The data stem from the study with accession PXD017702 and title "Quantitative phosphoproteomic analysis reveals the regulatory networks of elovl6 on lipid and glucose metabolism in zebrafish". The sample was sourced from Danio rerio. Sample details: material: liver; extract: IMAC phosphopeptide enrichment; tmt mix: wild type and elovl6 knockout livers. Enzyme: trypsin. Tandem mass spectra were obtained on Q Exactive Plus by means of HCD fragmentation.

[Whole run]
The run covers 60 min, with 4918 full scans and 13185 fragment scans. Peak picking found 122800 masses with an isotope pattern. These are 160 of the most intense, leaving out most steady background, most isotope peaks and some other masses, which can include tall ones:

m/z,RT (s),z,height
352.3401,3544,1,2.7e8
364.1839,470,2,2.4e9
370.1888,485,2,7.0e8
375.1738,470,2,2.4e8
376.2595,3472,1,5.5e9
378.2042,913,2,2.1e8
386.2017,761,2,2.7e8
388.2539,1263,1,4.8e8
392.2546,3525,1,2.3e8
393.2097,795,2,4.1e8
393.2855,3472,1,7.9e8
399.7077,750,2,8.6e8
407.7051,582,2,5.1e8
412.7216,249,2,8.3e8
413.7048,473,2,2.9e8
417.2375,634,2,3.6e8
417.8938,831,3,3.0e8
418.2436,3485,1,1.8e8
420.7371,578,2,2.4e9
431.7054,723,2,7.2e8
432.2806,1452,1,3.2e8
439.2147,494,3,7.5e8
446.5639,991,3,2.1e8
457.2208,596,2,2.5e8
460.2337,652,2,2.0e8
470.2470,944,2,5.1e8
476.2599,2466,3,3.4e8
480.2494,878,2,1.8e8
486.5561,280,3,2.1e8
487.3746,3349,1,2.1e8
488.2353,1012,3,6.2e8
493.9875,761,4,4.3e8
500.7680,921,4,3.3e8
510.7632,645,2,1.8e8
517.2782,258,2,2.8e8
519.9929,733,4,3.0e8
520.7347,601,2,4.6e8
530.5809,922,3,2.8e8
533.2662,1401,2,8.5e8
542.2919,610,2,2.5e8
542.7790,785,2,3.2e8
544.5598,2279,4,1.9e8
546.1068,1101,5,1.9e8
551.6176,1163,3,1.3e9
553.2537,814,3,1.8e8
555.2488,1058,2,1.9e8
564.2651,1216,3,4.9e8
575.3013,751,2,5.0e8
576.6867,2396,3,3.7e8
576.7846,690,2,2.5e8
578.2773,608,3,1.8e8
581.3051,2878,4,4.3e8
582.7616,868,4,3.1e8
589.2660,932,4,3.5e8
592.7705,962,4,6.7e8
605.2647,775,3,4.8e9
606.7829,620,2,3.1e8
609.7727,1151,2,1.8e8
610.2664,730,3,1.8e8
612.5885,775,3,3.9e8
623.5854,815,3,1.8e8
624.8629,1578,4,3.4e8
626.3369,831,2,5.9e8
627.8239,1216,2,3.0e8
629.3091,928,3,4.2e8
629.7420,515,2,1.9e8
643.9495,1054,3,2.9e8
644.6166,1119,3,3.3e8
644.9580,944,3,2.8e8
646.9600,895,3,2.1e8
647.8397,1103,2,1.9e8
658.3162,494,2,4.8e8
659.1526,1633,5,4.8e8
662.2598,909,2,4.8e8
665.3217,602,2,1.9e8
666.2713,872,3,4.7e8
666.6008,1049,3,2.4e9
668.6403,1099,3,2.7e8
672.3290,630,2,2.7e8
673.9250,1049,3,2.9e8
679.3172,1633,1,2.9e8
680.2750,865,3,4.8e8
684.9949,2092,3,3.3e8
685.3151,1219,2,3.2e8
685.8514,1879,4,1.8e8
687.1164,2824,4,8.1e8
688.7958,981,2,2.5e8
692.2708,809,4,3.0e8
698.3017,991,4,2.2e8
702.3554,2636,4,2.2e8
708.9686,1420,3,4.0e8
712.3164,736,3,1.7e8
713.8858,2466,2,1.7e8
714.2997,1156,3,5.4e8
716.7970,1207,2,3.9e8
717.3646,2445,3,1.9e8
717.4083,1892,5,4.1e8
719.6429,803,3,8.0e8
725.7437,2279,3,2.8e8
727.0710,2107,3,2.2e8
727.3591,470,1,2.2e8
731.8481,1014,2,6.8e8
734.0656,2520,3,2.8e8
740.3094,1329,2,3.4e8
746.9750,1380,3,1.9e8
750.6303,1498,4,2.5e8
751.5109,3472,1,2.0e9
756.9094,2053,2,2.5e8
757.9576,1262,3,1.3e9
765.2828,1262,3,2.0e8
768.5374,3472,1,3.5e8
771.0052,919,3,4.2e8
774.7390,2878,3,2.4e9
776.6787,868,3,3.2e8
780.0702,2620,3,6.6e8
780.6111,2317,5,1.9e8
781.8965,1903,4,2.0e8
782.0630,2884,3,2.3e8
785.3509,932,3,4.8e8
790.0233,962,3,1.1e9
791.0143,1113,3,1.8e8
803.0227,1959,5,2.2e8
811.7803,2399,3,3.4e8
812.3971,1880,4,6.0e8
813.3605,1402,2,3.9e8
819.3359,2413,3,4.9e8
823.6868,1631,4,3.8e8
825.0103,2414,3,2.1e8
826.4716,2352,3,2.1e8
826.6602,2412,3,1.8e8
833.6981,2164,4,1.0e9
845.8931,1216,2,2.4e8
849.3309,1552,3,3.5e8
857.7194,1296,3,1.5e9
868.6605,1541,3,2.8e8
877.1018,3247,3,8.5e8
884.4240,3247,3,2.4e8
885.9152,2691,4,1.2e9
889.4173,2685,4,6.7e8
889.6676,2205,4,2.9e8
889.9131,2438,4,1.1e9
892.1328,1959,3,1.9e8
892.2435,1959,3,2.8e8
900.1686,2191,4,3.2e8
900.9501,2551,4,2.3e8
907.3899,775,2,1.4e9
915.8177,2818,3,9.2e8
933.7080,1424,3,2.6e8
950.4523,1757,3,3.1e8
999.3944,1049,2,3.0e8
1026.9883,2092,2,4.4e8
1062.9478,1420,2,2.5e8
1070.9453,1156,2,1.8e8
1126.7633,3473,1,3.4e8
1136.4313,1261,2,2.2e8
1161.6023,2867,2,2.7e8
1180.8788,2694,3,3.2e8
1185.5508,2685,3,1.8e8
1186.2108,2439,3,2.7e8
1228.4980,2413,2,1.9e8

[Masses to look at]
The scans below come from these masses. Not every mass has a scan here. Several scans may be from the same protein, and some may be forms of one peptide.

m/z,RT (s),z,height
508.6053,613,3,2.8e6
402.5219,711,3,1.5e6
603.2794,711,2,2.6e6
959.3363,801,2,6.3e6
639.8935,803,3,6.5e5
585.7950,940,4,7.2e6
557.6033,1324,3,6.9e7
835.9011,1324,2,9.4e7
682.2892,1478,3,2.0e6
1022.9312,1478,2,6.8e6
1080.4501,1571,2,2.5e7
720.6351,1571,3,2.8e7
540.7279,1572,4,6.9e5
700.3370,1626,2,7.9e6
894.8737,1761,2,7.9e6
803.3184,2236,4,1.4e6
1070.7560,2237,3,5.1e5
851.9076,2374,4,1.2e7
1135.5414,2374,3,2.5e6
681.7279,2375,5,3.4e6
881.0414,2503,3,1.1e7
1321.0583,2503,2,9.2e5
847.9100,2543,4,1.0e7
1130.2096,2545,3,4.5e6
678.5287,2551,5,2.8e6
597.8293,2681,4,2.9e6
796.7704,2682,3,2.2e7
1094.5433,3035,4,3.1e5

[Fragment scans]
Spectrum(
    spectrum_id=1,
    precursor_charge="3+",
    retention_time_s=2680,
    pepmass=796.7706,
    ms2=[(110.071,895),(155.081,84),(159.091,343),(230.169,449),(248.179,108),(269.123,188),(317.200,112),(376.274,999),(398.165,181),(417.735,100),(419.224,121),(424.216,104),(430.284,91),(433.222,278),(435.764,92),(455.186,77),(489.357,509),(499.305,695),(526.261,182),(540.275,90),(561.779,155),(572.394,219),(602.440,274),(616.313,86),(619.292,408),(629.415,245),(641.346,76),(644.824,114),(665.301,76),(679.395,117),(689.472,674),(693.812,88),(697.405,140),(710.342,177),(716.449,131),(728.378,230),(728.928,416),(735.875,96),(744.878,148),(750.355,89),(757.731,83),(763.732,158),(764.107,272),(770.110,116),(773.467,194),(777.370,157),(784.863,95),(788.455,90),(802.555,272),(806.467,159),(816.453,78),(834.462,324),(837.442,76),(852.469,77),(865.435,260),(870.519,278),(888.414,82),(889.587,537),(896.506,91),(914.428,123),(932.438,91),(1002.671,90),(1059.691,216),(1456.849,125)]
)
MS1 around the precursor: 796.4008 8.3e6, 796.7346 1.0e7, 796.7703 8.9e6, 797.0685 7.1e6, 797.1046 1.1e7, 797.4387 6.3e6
Peptide matches:
- (+229.16)-SIS(+79.97)PTHPGNEGLSLSLIK(+229.16), probability 99%
Identified fragments:
  110.071 imm. H
  155.081 internal PG
  230.169 intact tag
  269.123 internal PGN
  317.200 b1+
  376.274 y1+
  398.165 internal PGNE
  417.735 b6-H3PO4++
  430.284 b2+
  455.186 internal PGNEG
  489.357 y2+
  499.305 b3-H3PO4+
  602.440 y3+
  616.313 b10-H3PO4++
  644.824 b11-H3PO4++
  665.301 b10++
  689.472 y4+
  693.812 b11++
  697.405 b5-H3PO4+
  728.928 y12++
  744.878 b13-H3PO4++
  750.355 b12++
  764.107 precursor-H3PO4+++
  777.370 b5-H2O+
  784.863 b13-H2O++
  788.455 y13-H2O++
  802.555 y5+
  834.462 b6-H3PO4+
  889.587 y6+
  896.506 y15++
  914.428 b6-H2O+
  932.438 b6+
  1002.671 y7+
  1059.691 y8+
  1456.849 y12+

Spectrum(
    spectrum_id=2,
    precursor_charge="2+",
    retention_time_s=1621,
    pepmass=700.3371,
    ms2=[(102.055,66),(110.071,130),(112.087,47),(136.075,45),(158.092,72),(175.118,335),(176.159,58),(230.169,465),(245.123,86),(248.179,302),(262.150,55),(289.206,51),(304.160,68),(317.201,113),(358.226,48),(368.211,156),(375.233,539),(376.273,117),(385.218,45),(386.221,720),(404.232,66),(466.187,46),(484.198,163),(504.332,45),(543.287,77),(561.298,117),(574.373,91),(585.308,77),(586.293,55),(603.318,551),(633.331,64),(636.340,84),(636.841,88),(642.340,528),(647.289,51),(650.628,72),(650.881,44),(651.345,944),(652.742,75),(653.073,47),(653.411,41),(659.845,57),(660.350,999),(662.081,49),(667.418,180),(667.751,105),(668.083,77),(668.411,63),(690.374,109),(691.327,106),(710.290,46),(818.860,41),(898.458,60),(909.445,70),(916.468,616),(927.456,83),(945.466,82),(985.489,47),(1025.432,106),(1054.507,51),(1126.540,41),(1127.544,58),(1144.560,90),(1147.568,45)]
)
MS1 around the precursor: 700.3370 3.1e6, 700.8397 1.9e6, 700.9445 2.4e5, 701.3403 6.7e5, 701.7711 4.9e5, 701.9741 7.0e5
Peptide matches:
- (+229.16)-SS(+79.97)PESLDLSR, probability 99%
Identified fragments:
  102.055 imm. E
  112.087 imm. R-NH3
  158.092 y1-NH3+
  175.118 y1+
  230.169 intact tag
  245.123 y2-NH3+
  262.150 y2+
  289.206 a1+
  317.201 b1+
  375.233 y3+
  386.221 b2-H3PO4+
  466.187 b2-H2O+
  484.198 b2+
  651.345 precursor-H3PO4++
  690.374 y6+
  691.327 precursor-H2O++
  710.290 b4+
  898.458 y8-H2O+
  916.468 y8+
  927.456 b7-H3PO4+
  985.489 y9-H3PO4+
  1025.432 b7+

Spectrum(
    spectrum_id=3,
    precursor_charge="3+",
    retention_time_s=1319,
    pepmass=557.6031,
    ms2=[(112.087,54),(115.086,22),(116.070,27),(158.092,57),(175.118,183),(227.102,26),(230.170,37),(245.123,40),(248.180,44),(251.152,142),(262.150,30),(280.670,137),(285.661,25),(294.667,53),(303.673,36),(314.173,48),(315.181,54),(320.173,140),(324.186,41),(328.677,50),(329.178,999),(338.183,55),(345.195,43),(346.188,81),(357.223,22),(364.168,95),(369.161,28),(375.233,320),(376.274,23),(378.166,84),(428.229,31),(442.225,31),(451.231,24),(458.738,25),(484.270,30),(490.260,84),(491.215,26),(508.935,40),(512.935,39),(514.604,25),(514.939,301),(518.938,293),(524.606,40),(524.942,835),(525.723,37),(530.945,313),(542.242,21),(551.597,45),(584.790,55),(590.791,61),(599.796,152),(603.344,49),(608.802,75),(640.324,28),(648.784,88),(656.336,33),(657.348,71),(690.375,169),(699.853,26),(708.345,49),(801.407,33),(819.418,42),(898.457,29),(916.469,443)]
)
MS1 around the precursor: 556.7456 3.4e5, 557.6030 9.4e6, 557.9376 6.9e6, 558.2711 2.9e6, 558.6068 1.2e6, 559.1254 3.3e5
Against scan 2, this peptide measures about 271.13 Da heavier. The peaks in common include that scan's y1+, y2+, y3+, y6+ and y8+.
Peptide matches:
- (+229.16)-DRSS(+79.97)PESLDLSR, probability 95%
- (+229.16)-DRS(+79.97)SPESLDLSR, probability 5%
Identified fragments (first sequence):
  112.087 imm. R-NH3
  158.092 y1-NH3+
  175.118 y1+
  227.102 internal PE
  230.170 intact tag
  245.123 y2-NH3+
  251.152 b2++
  262.150 y2+
  285.661 b3-H2O++
  294.667 b3++
  329.178 b4-H3PO4++
  345.195 b1+
  357.223 y3-H2O+
  369.161 b4-H2O++
  375.233 y3+
  378.166 b4++
  442.225 b6-H3PO4++
  458.738 y8++
  484.270 b2-NH3+
  490.260 y4+
  491.215 b6++
  524.942 precursor-H3PO4+++
  525.723 b7-H2O++
  542.242 y9++
  551.597 precursor-H2O+++
  599.796 b9-H3PO4++
  603.344 y5+
  648.784 b9++
  656.336 b10-H3PO4++
  657.348 b4-H3PO4+
  690.375 y6+
  699.853 b11-H3PO4++
  801.407 y7-H2O+
  819.418 y7+
  898.457 y8-H2O+
  916.469 y8+

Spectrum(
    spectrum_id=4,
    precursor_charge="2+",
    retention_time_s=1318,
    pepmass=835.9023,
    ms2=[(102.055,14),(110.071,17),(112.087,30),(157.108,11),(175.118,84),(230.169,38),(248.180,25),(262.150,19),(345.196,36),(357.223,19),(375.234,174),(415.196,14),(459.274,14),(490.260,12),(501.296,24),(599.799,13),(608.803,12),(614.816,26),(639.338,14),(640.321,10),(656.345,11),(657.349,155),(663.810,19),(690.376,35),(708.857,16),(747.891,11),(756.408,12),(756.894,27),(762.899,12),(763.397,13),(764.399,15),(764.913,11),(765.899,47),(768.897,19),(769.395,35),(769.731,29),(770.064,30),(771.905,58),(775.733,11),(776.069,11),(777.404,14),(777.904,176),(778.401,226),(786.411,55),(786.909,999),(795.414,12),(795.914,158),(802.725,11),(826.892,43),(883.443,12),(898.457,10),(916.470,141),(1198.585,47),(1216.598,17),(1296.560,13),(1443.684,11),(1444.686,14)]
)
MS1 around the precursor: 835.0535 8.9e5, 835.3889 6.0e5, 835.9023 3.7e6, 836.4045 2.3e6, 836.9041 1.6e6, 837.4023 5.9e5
The same neutral mass as scan 3, in a different charge state and at about the same time. Shared peaks include scan 3's b1+, y1+, y2+, y3+, y4+, y6+ and y8+.
Peptide matches:
- (+229.16)-DRSS(+79.97)PESLDLSR, probability 95%
- (+229.16)-DRS(+79.97)SPESLDLSR, probability 5%
Identified fragments (first sequence):
  102.055 imm. E
  112.087 imm. R-NH3
  157.108 y1-H2O+
  175.118 y1+
  230.169 intact tag
  262.150 y2+
  345.196 b1+
  357.223 y3-H2O+
  375.234 y3+
  490.260 y4+
  501.296 b2+
  599.799 b9-H3PO4++
  614.816 y11-H3PO4++
  657.349 b4-H3PO4+
  663.810 y11++
  690.376 y6+
  786.909 precursor-H3PO4++
  826.892 precursor-H2O++
  883.443 b6-H3PO4+
  898.457 y8-H2O+
  916.470 y8+
  1198.585 b9-H3PO4+
  1296.560 b9+

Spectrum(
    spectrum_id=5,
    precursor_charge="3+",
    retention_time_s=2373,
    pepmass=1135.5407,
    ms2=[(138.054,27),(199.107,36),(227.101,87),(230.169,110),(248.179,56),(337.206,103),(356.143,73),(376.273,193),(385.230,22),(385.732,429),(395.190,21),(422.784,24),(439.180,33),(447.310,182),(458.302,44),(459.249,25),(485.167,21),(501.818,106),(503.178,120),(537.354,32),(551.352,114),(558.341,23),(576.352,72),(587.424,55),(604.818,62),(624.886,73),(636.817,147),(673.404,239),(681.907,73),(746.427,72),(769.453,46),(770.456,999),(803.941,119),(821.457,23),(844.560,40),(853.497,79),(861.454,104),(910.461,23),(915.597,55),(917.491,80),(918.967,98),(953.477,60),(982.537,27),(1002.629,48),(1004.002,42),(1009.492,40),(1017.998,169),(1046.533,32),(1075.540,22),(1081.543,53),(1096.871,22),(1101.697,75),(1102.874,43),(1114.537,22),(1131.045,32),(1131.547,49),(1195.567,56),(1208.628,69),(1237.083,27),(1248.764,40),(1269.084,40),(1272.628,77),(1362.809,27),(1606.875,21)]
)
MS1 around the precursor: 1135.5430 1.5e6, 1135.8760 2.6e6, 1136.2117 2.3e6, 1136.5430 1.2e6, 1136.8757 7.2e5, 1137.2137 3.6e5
Peptide matches:
- (+229.16)-K(+229.16)SGLASVFNEDDDS(+79.97)EPEEM(+15.99)PPEAK(+229.16), probability 99%
Identified fragments:
  199.107 internal EP-CO
  227.101 internal EP
  230.169 intact tag
  337.206 y4++
  356.143 internal EPE
  376.273 y1+
  385.732 y5++
  395.190 internal PPEA
  422.784 b4++
  447.310 y2+
  458.302 b5++
  459.249 y6++
  501.818 b6++
  503.178 internal PEEM(+15.99)
  551.352 b7++
  558.341 y3-H2O+
  576.352 y3+
  587.424 b1+
  604.818 y9-CH4SO++
  624.886 b8++
  636.817 y9++
  673.404 y4+
  681.907 b9++
  746.427 b10++
  770.456 y5+
  803.941 b11++
  844.560 b4+
  853.497 y6-CH4SO+
  861.454 b12++
  910.461 b13-NH3++
  915.597 b5+
  917.491 y6+
  918.967 b13++
  953.477 b14-H3PO4++
  982.537 y7-CH4SO+
  1002.629 b6+
  1017.998 b15-H3PO4++
  1046.533 y7+
  1101.697 b7+
  1102.874 precursor-H3PO4+++
  1131.045 b17-H3PO4++
  1131.547 b17-H3PO4++ M+1
  1195.567 b18-H3PO4++
  1208.628 y9-CH4SO+
  1248.764 b8+
  1269.084 b19-H3PO4++
  1272.628 y9+
  1362.809 b9+
  1606.875 b11+

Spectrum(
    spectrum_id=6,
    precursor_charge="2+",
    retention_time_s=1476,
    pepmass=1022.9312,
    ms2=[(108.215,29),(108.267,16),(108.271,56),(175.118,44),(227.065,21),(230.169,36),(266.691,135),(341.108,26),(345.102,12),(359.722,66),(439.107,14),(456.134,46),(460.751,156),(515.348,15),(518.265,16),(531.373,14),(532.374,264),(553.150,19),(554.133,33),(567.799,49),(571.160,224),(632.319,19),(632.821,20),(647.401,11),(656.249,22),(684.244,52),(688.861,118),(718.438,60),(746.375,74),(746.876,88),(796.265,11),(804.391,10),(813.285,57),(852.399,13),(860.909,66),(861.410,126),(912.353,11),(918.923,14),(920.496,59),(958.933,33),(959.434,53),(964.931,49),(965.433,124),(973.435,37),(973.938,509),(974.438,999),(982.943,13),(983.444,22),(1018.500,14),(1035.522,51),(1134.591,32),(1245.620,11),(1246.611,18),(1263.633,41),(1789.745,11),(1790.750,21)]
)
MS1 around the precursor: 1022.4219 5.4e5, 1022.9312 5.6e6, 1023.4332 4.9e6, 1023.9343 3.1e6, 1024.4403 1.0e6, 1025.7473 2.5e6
Peptide matches:
- (+42.01)-S(+79.97)DNDDIEVDSDADK(+229.16)R, probability 99%
Identified fragments:
  175.118 y1+
  227.065 b2-H3PO4+
  230.169 intact tag
  341.108 b3-H3PO4+
  345.102 internal DND
  456.134 b4-H3PO4+
  515.348 y2-NH3+
  518.265 y7++
  532.374 y2+
  567.799 y8++
  571.160 b5-H3PO4+
  632.319 y9++
  632.821 y9++ M+1
  647.401 y3+
  684.244 b6-H3PO4+
  688.861 y10++
  718.438 y4+
  746.375 y11++
  746.876 y11++ M+1
  813.285 b7-H3PO4+
  852.399 y13-NH3++
  860.909 y13++
  861.410 y13++ M+1
  912.353 b8-H3PO4+
  920.496 y6+
  973.938 precursor-H3PO4++
  974.438 precursor-H3PO4++ M+1
  1018.500 y7-NH3+
  1035.522 y7+
  1134.591 y8+
  1245.620 y9-H2O+
  1246.611 y9-NH3+
  1263.633 y9+

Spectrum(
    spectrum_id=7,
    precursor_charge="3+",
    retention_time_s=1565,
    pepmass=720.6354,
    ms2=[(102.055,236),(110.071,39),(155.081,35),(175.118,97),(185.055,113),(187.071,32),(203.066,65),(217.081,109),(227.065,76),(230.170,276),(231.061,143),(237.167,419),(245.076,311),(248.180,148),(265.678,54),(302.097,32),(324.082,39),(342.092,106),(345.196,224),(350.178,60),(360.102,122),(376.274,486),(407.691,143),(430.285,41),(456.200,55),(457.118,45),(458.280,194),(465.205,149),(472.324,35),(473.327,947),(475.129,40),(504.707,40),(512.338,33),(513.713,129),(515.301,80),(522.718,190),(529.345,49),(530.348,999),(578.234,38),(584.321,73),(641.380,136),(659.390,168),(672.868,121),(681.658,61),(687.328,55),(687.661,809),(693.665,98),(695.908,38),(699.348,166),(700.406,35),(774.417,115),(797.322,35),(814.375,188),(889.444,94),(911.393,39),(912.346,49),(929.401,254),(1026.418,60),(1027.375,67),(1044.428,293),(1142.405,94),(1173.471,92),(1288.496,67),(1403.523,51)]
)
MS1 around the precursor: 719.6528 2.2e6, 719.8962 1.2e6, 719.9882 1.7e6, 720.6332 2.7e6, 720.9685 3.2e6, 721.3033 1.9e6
Peptide matches:
- (+229.16)-DLGS(+79.97)DDDDEDDEGPK(+229.16), probability 99%
Identified fragments:
  102.055 imm. E
  155.081 internal GP
  187.071 internal EG
  203.066 internal DD-CO
  217.081 internal DE-CO
  227.065 internal DE-H2O
  230.170 intact tag
  231.061 internal DD
  237.167 y2++
  245.076 internal DE
  265.678 y3++
  302.097 internal DEG
  342.092 internal DDE-H2O
  345.196 b1+
  360.102 internal DDE
  376.274 y1+
  430.285 a2+
  458.280 b2+
  473.327 y2+
  475.129 internal DDDE
  512.338 y3-H2O+
  515.301 b3+
  530.348 y3+
  584.321 b4-H3PO4+
  641.380 y4-H2O+
  659.390 y4+
  699.348 b5-H3PO4+
  774.417 y5+
  797.322 b5+
  814.375 b6-H3PO4+
  889.444 y6+
  912.346 b6+
  929.401 b7-H3PO4+
  1027.375 b7+
  1044.428 b8-H3PO4+
  1142.405 b8+
  1173.471 b9-H3PO4+
  1288.496 b10-H3PO4+
  1403.523 b11-H3PO4+

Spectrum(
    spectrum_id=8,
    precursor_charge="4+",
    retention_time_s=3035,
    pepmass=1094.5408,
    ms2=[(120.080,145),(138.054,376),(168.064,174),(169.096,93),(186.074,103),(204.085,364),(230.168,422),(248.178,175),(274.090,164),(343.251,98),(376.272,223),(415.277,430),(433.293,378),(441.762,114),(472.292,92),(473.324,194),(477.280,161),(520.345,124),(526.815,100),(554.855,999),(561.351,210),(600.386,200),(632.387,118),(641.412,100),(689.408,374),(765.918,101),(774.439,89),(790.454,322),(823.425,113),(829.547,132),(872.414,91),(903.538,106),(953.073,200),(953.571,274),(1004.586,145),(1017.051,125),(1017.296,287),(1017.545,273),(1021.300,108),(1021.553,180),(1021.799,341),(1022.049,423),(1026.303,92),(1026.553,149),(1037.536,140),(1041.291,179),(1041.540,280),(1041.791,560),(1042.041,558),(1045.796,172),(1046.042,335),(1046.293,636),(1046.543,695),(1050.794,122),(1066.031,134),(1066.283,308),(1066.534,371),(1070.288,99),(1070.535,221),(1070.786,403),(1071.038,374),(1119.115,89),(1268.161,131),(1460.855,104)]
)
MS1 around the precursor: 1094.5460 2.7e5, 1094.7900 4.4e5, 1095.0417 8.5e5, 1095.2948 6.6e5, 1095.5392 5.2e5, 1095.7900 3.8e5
Peptide matches:
- (+229.16)-IEK(+229.16)PLS(+79.97)PSS(+79.97)ANGGS(+79.97)DC(+57.02)GDSK(+229.16)PVFLTLTGAQGK(+229.16), probability 45%
- (+229.16)-IEK(+229.16)PLS(+79.97)PS(+79.97)SANGGS(+79.97)DC(+57.02)GDSK(+229.16)PVFLTLTGAQGK(+229.16), probability 40%
- (+229.16)-IEK(+229.16)PLS(+79.97)PS(+79.97)S(+79.97)ANGGSDC(+57.02)GDSK(+229.16)PVFLTLTGAQGK(+229.16), probability 10%
Identified fragments (first sequence):
  120.080 imm. F
  230.168 intact tag
  343.251 b1+
  376.272 y1+
  415.277 b3++
  433.293 y2+
  472.292 b2+
  520.345 b5++
  554.855 b6-H3PO4++
  561.351 y3+
  632.387 y4+
  641.412 internal SK(+229.16)PV
  689.408 y5+
  765.918 b10-H3PO4++
  790.454 y6+
  829.547 b3+
  903.538 y7+
  953.073 y14++
  953.571 y14++ M+1
  1004.586 y8+
  1119.115 y17++
  1268.161 y21-H3PO4++
  1460.855 y12+

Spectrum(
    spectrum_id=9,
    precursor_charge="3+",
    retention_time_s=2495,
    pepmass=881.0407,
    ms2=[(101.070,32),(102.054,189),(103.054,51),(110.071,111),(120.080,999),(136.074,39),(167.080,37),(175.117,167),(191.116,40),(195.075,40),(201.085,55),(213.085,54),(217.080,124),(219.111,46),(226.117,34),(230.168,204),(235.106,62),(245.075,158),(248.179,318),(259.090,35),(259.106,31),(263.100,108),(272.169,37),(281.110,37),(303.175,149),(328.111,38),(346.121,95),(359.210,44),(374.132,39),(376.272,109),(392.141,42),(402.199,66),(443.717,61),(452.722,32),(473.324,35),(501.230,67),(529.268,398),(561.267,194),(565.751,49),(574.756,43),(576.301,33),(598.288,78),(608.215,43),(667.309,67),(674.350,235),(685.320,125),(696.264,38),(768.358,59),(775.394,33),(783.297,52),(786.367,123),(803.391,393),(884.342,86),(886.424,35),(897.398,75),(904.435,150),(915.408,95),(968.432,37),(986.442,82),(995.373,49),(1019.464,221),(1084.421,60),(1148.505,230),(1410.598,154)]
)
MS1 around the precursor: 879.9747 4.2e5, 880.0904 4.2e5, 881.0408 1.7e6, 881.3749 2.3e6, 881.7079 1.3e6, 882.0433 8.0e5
Peptide matches:
- (+229.16)-ESDLETDEFDFAETSS(+79.97)PEQR, probability 99%
Identified fragments:
  101.070 imm. Q
  102.054 imm. E
  120.080 imm. F
  175.117 y1+
  191.116 internal FA-CO
  201.085 internal AE
  217.080 internal TD
  219.111 internal FA
  230.168 intact tag
  235.106 internal FD-CO
  245.075 internal DE
  263.100 internal FD
  303.175 y2+
  328.111 internal ETD-H2O
  346.121 internal ETD
  359.210 b1+
  374.132 internal DEF-H2O
  392.141 internal DEF
  529.268 y4+
  561.267 b3+
  598.288 y5-H3PO4+
  674.350 b4+
  685.320 y6-H3PO4+
  696.264 y5+
  775.394 a5+
  783.297 y6+
  786.367 y7-H3PO4+
  803.391 b5+
  884.342 y7+
  886.424 b6-H2O+
  904.435 b6+
  915.408 y8-H3PO4+
  986.442 y9-H3PO4+
  995.373 y8-H2O+
  1019.464 b7+
  1084.421 y9+
  1148.505 b8+
  1410.598 b10+

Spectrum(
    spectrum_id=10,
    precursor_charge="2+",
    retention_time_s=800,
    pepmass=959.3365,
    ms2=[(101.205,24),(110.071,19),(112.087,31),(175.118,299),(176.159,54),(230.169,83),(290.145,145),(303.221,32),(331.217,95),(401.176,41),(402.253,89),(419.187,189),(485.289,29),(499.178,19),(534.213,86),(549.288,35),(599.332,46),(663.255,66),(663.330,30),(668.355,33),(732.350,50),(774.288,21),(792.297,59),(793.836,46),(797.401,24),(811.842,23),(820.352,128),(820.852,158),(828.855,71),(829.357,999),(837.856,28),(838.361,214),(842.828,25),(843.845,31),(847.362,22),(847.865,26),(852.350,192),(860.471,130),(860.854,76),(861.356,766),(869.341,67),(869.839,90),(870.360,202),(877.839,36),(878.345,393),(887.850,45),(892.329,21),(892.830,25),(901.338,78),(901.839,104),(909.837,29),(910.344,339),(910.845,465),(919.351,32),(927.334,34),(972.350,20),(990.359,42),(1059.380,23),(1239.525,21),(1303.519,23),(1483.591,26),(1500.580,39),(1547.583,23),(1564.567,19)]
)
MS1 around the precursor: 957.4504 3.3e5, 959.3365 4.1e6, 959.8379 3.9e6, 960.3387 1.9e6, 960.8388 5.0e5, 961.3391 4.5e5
Peptide matches:
- (+229.16)-TAM(+15.99)NS(+79.97)ES(+79.97)EEDEDR, probability 99%
Identified fragments:
  112.087 imm. R-NH3
  175.118 y1+
  230.169 intact tag
  290.145 y2+
  303.221 a1+
  331.217 b1+
  401.176 y3-H2O+
  402.253 b2+
  419.187 y3+
  485.289 b3-CH4SO+
  534.213 y4+
  549.288 b3+
  599.332 b4-CH4SO+
  663.255 y5+
  663.330 b4+
  732.350 b5-H3PO4+
  774.288 y6-H2O+
  792.297 y6+
  910.344 precursor-H3PO4++
  910.845 precursor-H3PO4++ M+1
  927.334 precursor-CH4SO++
  990.359 y8-H3PO4+

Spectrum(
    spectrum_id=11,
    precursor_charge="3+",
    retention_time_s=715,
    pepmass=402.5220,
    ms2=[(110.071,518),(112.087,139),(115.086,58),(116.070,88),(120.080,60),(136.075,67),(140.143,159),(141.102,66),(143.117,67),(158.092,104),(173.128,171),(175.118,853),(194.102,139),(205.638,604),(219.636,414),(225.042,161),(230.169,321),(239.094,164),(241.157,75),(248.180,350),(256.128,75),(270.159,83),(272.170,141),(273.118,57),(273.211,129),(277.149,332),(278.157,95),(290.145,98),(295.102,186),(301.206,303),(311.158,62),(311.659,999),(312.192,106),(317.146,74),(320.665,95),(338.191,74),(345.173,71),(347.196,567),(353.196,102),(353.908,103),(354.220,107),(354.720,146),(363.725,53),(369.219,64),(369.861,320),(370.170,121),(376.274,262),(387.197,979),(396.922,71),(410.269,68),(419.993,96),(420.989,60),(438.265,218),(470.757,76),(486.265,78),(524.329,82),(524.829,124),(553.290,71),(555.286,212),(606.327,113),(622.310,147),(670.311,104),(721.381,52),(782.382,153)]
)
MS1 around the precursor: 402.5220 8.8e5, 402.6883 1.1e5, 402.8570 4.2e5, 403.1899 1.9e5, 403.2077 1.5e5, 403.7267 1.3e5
Peptide matches:
- (+229.16)-AHDS(+79.97)VPDR, probability 99%
Identified fragments:
  110.071 imm. H
  112.087 imm. R-NH3
  158.092 y1-NH3+
  175.118 y1+
  194.102 y3++
  219.636 b2++
  230.169 intact tag
  273.118 y2-NH3+
  273.211 a1+
  277.149 b3++
  290.145 y2+
  301.206 b1+
  311.659 b4-H3PO4++
  369.861 precursor-H3PO4+++
  370.170 y3-NH3+
  387.197 y3+
  410.269 a2+
  438.265 b2+
  486.265 y4+
  553.290 b3+
  555.286 y5-H3PO4+
  622.310 b4-H3PO4+
  670.311 y6-H3PO4+
  721.381 b5-H3PO4+

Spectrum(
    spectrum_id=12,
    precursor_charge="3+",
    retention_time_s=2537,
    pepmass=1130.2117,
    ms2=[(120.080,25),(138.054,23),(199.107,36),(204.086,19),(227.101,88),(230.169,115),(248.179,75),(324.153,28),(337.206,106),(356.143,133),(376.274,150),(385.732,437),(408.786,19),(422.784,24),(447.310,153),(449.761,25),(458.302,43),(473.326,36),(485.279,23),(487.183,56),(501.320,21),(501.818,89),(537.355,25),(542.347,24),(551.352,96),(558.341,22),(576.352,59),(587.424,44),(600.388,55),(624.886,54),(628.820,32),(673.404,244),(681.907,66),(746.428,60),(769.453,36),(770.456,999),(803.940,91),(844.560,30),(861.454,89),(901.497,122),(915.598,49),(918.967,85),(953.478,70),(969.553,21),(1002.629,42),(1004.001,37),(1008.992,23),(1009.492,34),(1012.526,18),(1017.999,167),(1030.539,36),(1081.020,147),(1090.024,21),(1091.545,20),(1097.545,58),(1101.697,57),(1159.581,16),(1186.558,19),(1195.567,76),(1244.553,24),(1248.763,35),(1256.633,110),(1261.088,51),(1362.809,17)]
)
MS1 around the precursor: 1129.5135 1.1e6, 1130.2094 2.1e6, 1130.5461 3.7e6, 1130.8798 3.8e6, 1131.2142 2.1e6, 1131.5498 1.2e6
Against scan 5, this peptide measures about 15.99 Da lighter. Recurring here: that scan's b13++, y1+, y2+, y3+, y4+, y4++, y5+ and y5++. Shifted by that mass, divided by the ion's charge: that scan's y6+ to 901.497, y7+ to 1030.539, y9+ to 1256.633, y9++ to 628.820.
Peptide matches:
- (+229.16)-K(+229.16)SGLASVFNEDDDS(+79.97)EPEEMPPEAK(+229.16), probability 99%
Identified fragments:
  120.080 imm. F
  199.107 internal EP-CO
  227.101 internal EP
  230.169 intact tag
  324.153 internal PPE
  337.206 y4++
  356.143 internal EPE
  376.274 y1+
  385.732 y5++
  422.784 b4++
  447.310 y2+
  458.302 b5++
  487.183 internal PEEM
  501.818 b6++
  542.347 b7-H2O++
  551.352 b7++
  558.341 y3-H2O+
  576.352 y3+
  587.424 b1+
  624.886 b8++
  628.820 y9++
  673.404 y4+
  681.907 b9++
  746.428 b10++
  770.456 y5+
  803.940 b11++
  844.560 b4+
  861.454 b12++
  901.497 y6+
  915.598 b5+
  918.967 b13++
  953.478 b14-H3PO4++
  1002.629 b6+
  1012.526 y7-H2O+
  1017.999 b15-H3PO4++
  1030.539 y7+
  1097.545 precursor-H3PO4+++
  1101.697 b7+
  1159.581 y8+
  1195.567 b18-H3PO4++
  1244.553 b18++
  1248.763 b8+
  1256.633 y9+
  1261.088 b19-H3PO4++
  1362.809 b9+

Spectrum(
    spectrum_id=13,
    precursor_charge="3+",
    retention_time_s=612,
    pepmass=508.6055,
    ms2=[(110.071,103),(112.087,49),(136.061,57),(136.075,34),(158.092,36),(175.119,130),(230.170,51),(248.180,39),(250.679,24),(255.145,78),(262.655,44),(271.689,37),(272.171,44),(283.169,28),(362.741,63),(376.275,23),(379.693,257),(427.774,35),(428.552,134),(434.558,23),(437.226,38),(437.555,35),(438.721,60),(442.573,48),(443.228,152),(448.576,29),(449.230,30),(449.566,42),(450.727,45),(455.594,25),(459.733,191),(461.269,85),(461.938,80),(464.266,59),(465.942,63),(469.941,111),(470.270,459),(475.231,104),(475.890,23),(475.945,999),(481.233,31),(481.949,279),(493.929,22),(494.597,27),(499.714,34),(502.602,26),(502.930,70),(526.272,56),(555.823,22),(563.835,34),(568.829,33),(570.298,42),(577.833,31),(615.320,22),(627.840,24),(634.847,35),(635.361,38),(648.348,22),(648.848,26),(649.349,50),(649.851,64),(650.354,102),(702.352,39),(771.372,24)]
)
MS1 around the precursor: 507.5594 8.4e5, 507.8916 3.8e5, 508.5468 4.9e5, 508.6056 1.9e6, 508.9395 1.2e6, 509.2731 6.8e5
Peptide matches:
- (+229.16)-RRLS(+79.97)SGGQTPR, probability 98%
Identified fragments:
  112.087 imm. R-NH3
  158.092 y1-NH3+
  175.119 y1+
  230.170 intact tag
  255.145 y2-NH3+
  271.689 b2++
  272.171 y2+
  362.741 b4-H3PO4++
  475.945 precursor-H3PO4+++
  502.602 precursor-H2O+++
  502.930 precursor-NH3+++
  577.833 b9-H3PO4++
  615.320 y6+
  702.352 y7+
  771.372 y8-H3PO4+

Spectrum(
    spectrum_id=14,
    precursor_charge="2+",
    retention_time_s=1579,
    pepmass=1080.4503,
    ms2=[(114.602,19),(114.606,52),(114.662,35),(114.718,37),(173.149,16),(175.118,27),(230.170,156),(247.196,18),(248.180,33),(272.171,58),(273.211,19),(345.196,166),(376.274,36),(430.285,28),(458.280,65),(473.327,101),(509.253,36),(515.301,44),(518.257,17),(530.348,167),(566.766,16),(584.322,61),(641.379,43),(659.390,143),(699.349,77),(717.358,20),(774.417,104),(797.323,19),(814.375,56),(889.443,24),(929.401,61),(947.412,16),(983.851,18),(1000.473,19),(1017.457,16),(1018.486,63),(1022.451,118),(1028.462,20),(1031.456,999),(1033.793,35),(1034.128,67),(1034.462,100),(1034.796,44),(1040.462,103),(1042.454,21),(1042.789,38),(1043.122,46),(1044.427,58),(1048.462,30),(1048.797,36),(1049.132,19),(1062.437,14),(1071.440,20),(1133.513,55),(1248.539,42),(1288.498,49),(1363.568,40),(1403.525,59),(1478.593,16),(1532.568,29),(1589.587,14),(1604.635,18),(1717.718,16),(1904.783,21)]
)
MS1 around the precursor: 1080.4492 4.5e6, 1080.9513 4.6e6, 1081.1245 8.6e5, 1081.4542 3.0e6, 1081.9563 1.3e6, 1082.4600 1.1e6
Same neutral mass as scan 7, in a different charge state and at about the same time. The peaks in common include that scan's b3+, b5+, y1+, y2+, y3+, y4+, y5+ and y6+.
Peptide matches:
- (+229.16)-DLGS(+79.97)DDDDEDDEGPK(+229.16), probability 99%
Identified fragments:
  230.170 intact tag
  345.196 b1+
  376.274 y1+
  430.285 a2+
  458.280 b2+
  473.327 y2+
  515.301 b3+
  530.348 y3+
  584.322 b4-H3PO4+
  641.379 y4-H2O+
  659.390 y4+
  699.349 b5-H3PO4+
  774.417 y5+
  797.323 b5+
  814.375 b6-H3PO4+
  889.443 y6+
  929.401 b7-H3PO4+
  1000.473 y7-H2O+
  1018.486 y7+
  1031.456 precursor-H3PO4++
  1044.427 b8-H3PO4+
  1071.440 precursor-H2O++
  1133.513 y8+
  1248.539 y9+
  1288.498 b10-H3PO4+
  1363.568 y10+
  1403.525 b11-H3PO4+
  1478.593 y11+
  1532.568 b12-H3PO4+
  1589.587 b13-H3PO4+
  1604.635 y13-H3PO4+
  1717.718 y14-H3PO4+

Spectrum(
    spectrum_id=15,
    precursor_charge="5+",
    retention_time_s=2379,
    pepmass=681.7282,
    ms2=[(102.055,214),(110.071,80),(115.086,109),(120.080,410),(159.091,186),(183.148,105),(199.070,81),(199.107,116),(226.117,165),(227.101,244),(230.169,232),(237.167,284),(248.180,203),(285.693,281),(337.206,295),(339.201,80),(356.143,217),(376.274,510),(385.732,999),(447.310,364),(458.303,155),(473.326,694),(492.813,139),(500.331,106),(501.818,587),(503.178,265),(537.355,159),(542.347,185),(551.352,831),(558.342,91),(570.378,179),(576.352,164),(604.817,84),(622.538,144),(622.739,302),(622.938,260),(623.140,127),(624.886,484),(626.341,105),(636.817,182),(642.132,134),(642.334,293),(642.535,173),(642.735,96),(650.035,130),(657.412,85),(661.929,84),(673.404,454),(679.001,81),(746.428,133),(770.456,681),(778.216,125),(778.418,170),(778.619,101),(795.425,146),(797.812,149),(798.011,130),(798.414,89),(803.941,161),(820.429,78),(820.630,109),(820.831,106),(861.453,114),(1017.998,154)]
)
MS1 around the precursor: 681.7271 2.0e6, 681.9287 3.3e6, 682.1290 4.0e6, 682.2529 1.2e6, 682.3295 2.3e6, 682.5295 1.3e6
The same neutral mass as scan 5, in a different charge state and at about the same time. The peaks in common include scan 5's y1+, y2+, y3+, y4+, y4++, y5+, y5++ and y9++.
Peptide matches:
- (+229.16)-K(+229.16)SGLASVFNEDDDS(+79.97)EPEEM(+15.99)PPEAK(+229.16), probability 99%
Identified fragments:
  102.055 imm. E
  120.080 imm. F
  199.107 internal EP-CO
  227.101 internal EP
  230.169 intact tag
  337.206 y4++
  356.143 internal EPE
  376.274 y1+
  385.732 y5++
  447.310 y2+
  458.303 b5++
  492.813 b6-H2O++
  501.818 b6++
  503.178 internal PEEM(+15.99)
  542.347 b7-H2O++
  551.352 b7++
  558.342 y3-H2O+
  576.352 y3+
  604.817 y9-CH4SO++
  624.886 b8++
  636.817 y9++
  673.404 y4+
  746.428 b10++
  770.456 y5+
  795.425 b11-NH3++
  803.941 b11++
  861.453 b12++
  1017.998 b15-H3PO4++

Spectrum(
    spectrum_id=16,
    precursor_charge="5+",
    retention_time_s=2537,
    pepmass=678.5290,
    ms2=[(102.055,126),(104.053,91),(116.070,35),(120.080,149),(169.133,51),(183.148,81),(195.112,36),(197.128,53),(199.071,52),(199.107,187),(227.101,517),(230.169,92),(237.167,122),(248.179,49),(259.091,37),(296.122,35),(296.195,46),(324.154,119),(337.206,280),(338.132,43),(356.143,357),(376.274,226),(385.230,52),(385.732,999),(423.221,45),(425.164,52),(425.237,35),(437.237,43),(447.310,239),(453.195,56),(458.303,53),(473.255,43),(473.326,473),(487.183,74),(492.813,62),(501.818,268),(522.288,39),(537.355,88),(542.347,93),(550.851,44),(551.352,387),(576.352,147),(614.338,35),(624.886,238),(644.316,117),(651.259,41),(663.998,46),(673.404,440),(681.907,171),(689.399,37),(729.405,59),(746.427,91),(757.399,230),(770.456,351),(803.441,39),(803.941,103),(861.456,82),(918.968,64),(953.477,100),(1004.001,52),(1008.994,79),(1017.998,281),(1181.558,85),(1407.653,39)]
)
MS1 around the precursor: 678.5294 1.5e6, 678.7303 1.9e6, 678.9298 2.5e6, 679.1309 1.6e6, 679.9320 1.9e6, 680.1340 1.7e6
Same neutral mass as scan 12, at another charge and at about the same time. Recurring here: scan 12's b13++, y1+, y2+, y3+, y4+, y4++, y5+ and y5++.
Peptide matches:
- (+229.16)-K(+229.16)SGLASVFNEDDDS(+79.97)EPEEMPPEAK(+229.16), probability 99%
Identified fragments:
  102.055 imm. E
  104.053 imm. M
  120.080 imm. F
  195.112 internal PP
  199.107 internal EP-CO
  227.101 internal EP
  230.169 intact tag
  259.091 internal EE
  324.154 internal PPE
  337.206 y4++
  338.132 internal EPE-H2O
  356.143 internal EPE
  376.274 y1+
  385.732 y5++
  447.310 y2+
  458.303 b5++
  487.183 internal PEEM
  492.813 b6-H2O++
  501.818 b6++
  542.347 b7-H2O++
  551.352 b7++
  576.352 y3+
  624.886 b8++
  673.404 y4+
  681.907 b9++
  746.427 b10++
  770.456 y5+
  803.941 b11++
  861.456 b12++
  918.968 b13++
  953.477 b14-H3PO4++
  1017.998 b15-H3PO4++

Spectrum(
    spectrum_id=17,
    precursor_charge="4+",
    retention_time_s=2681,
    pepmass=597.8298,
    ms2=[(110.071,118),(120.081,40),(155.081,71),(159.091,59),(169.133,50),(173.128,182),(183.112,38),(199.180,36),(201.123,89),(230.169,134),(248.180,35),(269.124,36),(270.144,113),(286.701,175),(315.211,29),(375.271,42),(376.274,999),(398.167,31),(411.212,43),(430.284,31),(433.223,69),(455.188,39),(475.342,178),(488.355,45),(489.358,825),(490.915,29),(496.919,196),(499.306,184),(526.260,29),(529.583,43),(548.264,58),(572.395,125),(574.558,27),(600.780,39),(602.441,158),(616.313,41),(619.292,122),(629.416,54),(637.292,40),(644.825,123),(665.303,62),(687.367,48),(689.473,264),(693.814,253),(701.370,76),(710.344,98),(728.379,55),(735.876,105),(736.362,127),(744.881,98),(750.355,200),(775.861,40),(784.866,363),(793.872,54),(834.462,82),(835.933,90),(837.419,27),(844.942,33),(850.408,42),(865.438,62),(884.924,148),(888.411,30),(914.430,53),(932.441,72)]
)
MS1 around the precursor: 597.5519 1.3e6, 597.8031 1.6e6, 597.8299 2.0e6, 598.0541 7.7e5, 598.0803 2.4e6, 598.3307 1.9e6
Same neutral mass as scan 1, at another charge and at about the same time. The peaks in common include that scan's b6+, b10++, b11++, b12++, y1+, y2+, y3+ and y4+.
Peptide matches:
- (+229.16)-SIS(+79.97)PTHPGNEGLSLSLIK(+229.16), probability 95%
Identified fragments:
  110.071 imm. H
  155.081 internal PG
  173.128 internal LS-CO
  183.112 internal LS-H2O
  201.123 internal LS
  230.169 intact tag
  269.124 internal PGN
  376.274 y1+
  398.167 internal PGNE
  430.284 b2+
  455.188 internal PGNEG
  489.358 y2+
  499.306 b3-H3PO4+
  600.780 b9++
  602.441 y3+
  616.313 b10-H3PO4++
  644.825 b11-H3PO4++
  665.303 b10++
  689.473 y4+
  693.814 b11++
  701.370 b12-H3PO4++
  744.881 b13-H3PO4++
  750.355 b12++
  784.866 b13-H2O++
  793.872 b13++
  834.462 b6-H3PO4+
  844.942 b15-H3PO4++
  850.408 b14++
  884.924 b15-H2O++
  914.430 b6-H2O+
  932.441 b6+

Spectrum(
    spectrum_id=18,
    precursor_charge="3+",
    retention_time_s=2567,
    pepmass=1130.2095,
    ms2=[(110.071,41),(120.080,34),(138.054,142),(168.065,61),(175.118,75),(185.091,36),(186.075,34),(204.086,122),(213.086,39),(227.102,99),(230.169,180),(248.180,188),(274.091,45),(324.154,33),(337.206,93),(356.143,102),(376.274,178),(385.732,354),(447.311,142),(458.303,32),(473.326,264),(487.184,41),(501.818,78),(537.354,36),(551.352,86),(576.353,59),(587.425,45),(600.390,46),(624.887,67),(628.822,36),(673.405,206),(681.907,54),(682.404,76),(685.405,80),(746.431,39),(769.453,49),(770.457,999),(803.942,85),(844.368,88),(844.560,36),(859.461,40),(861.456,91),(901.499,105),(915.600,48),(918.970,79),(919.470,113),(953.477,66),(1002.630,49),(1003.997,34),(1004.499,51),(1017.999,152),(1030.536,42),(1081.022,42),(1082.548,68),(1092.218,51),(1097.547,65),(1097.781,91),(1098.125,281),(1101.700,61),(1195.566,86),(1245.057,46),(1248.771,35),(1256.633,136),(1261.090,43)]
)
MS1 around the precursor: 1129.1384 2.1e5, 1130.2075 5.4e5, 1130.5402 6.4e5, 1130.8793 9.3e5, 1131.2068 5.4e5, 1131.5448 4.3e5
Same neutral mass as scan 16, in a different charge state. Recurring here: that scan's b13++, y1+, y2+, y3+, y4+, y4++, y5+ and y5++.
Peptide matches:
- (+229.16)-K(+229.16)SGLASVFNEDDDS(+79.97)EPEEMPPEAK(+229.16), probability 99%
Identified fragments:
  120.080 imm. F
  227.102 internal EP
  230.169 intact tag
  324.154 internal PPE
  337.206 y4++
  356.143 internal EPE
  376.274 y1+
  385.732 y5++
  447.311 y2+
  458.303 b5++
  487.184 internal PEEM
  501.818 b6++
  551.352 b7++
  576.353 y3+
  587.425 b1+
  624.887 b8++
  628.822 y9++
  673.405 y4+
  681.907 b9++
  682.404 b9++ M+1
  746.431 b10++
  770.457 y5+
  803.942 b11++
  844.560 b4+
  861.456 b12++
  901.499 y6+
  915.600 b5+
  918.970 b13++
  919.470 b13++ M+1
  953.477 b14-H3PO4++
  1002.630 b6+
  1017.999 b15-H3PO4++
  1030.536 y7+
  1097.547 precursor-H3PO4+++
  1101.700 b7+
  1195.566 b18-H3PO4++
  1248.771 b8+
  1256.633 y9+
  1261.090 b19-H3PO4++

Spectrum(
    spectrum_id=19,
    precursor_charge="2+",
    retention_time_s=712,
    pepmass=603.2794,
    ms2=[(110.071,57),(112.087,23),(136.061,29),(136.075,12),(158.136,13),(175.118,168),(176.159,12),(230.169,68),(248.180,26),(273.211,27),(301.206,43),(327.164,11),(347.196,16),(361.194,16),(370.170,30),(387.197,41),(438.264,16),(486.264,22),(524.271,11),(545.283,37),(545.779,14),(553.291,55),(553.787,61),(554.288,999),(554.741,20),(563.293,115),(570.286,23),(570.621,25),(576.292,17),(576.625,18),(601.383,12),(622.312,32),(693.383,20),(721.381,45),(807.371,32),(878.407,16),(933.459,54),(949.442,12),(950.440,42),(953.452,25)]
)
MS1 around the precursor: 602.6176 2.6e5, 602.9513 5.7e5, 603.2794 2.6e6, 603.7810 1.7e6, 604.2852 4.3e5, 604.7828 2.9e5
The same neutral mass as scan 11, in a different charge state and at about the same time. The peaks in common include that scan's b1+, b2+, b3+, y1+, y3+ and y4+.
Peptide matches:
- (+229.16)-AHDS(+79.97)VPDR, probability 99%
Identified fragments:
  110.071 imm. H
  112.087 imm. R-NH3
  175.118 y1+
  230.169 intact tag
  273.211 a1+
  301.206 b1+
  361.194 b5-H3PO4++
  370.170 y3-NH3+
  387.197 y3+
  438.264 b2+
  486.264 y4+
  553.291 b3+
  554.288 precursor-H3PO4++
  622.312 b4-H3PO4+
  721.381 b5-H3PO4+
  807.371 y7-H3PO4+
  933.459 b7-H3PO4+

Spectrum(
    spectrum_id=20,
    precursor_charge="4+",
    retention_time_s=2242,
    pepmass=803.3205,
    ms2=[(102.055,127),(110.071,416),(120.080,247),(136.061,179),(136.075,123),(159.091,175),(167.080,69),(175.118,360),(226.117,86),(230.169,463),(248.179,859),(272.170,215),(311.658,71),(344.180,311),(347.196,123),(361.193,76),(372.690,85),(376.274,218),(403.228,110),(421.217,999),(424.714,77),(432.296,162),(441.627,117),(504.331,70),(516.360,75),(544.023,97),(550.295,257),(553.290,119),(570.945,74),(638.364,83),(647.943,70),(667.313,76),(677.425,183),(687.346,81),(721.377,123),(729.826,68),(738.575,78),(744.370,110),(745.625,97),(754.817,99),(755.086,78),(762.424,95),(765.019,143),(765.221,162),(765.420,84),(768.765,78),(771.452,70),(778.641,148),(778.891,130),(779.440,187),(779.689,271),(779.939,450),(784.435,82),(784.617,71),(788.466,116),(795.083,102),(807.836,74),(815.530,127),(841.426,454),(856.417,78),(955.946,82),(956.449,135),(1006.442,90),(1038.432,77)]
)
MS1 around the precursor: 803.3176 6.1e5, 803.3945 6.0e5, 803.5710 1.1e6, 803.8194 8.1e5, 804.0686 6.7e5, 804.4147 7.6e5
Peptide matches:
- (+229.16)-AHDS(+79.97)VPDRS(+79.97)DNEM(+15.99)S(+79.97)DLDPGHFLDR, probability 85%
Identified fragments:
  102.055 imm. E
  110.071 imm. H
  120.080 imm. F
  175.118 y1+
  230.169 intact tag
  311.658 b4-H3PO4++
  344.180 y5++
  361.193 b5-H3PO4++
  372.690 y6++
  403.228 y3+
  421.217 y7++
  550.295 y4+
  553.290 b3+
  667.313 internal PGHFLD
  687.346 y5+
  721.377 b5-H3PO4+
  744.370 y6+
  807.836 b12-H3PO4++
  841.426 y7+
  956.449 y8+

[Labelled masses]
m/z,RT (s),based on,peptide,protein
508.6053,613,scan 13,(+229.16)-RRLS(+79.97)SGGQTPR,iws1
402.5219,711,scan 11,(+229.16)-AHDS(+79.97)VPDR,prox1a
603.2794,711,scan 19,(+229.16)-AHDS(+79.97)VPDR,prox1a
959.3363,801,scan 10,(+229.16)-TAM(+15.99)NS(+79.97)ES(+79.97)EEDEDR,iws1
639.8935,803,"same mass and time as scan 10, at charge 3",(+229.16)-TAM(+15.99)NS(+79.97)ES(+79.97)EEDEDR,iws1
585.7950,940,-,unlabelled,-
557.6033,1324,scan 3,(+229.16)-DRSS(+79.97)PESLDLSR (site uncertain),prox1a
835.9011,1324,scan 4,(+229.16)-DRSS(+79.97)PESLDLSR (site uncertain),prox1a
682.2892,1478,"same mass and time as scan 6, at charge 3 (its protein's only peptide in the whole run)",(+42.01)-S(+79.97)DNDDIEVDSDADK(+229.16)R,max (rests on one peptide)
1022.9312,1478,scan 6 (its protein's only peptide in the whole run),(+42.01)-S(+79.97)DNDDIEVDSDADK(+229.16)R,max (rests on one peptide)
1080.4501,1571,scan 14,(+229.16)-DLGS(+79.97)DDDDEDDEGPK(+229.16),iws1
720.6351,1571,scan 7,(+229.16)-DLGS(+79.97)DDDDEDDEGPK(+229.16),iws1
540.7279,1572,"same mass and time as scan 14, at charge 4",(+229.16)-DLGS(+79.97)DDDDEDDEGPK(+229.16),iws1
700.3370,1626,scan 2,(+229.16)-SS(+79.97)PESLDLSR,prox1a
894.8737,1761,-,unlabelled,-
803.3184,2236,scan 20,(+229.16)-AHDS(+79.97)VPDRS(+79.97)DNEM(+15.99)S(+79.97)DLDPGHFLDR,prox1a
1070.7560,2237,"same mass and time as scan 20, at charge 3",(+229.16)-AHDS(+79.97)VPDRS(+79.97)DNEM(+15.99)S(+79.97)DLDPGHFLDR,prox1a
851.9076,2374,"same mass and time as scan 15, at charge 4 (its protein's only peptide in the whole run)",(+229.16)-K(+229.16)SGLASVFNEDDDS(+79.97)EPEEM(+15.99)PPEAK(+229.16),pcnp (rests on one peptide)
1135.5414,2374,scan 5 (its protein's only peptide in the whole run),(+229.16)-K(+229.16)SGLASVFNEDDDS(+79.97)EPEEM(+15.99)PPEAK(+229.16),pcnp (rests on one peptide)
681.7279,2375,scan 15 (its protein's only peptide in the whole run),(+229.16)-K(+229.16)SGLASVFNEDDDS(+79.97)EPEEM(+15.99)PPEAK(+229.16),pcnp (rests on one peptide)
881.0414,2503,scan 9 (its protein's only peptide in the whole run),(+229.16)-ESDLETDEFDFAETSS(+79.97)PEQR,Solute carrier family 51 subunit beta isoform X1 (A0AC58G0A0) (rests on one peptide)
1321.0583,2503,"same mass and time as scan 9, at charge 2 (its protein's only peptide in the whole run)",(+229.16)-ESDLETDEFDFAETSS(+79.97)PEQR,Solute carrier family 51 subunit beta isoform X1 (A0AC58G0A0) (rests on one peptide)
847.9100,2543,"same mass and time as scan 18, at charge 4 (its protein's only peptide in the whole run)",(+229.16)-K(+229.16)SGLASVFNEDDDS(+79.97)EPEEMPPEAK(+229.16),pcnp (rests on one peptide)
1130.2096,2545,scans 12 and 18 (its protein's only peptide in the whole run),(+229.16)-K(+229.16)SGLASVFNEDDDS(+79.97)EPEEMPPEAK(+229.16),pcnp (rests on one peptide)
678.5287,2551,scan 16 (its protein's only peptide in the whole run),(+229.16)-K(+229.16)SGLASVFNEDDDS(+79.97)EPEEMPPEAK(+229.16),pcnp (rests on one peptide)
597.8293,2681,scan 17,(+229.16)-SIS(+79.97)PTHPGNEGLSLSLIK(+229.16),prox1a
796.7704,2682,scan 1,(+229.16)-SIS(+79.97)PTHPGNEGLSLSLIK(+229.16),prox1a
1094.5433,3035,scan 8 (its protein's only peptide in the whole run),(+229.16)-IEK(+229.16)PLS(+79.97)PSS(+79.97)ANGGS(+79.97)DC(+57.02)GDSK(+229.16)PVFLTLTGAQGK(+229.16) (site uncertain),hnf1bb (rests on one peptide)

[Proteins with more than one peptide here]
- Scans 1, 2, 3, 4, 11, 17, 19 and 20: 5 peptides of Prospero homeobox protein 1a isoform X1 (prox1a, A0AC58HM34). These scans cover residues 288-311, 511-522 and 541-558 of its 740 residues.
- Scans 7, 10, 13 and 14: 3 peptides of Protein IWS1 homolog isoform X1 (iws1, A0A8M1RRH3). These scans cover residues 134-146, 164-178 and 724-734 of its 824 residues.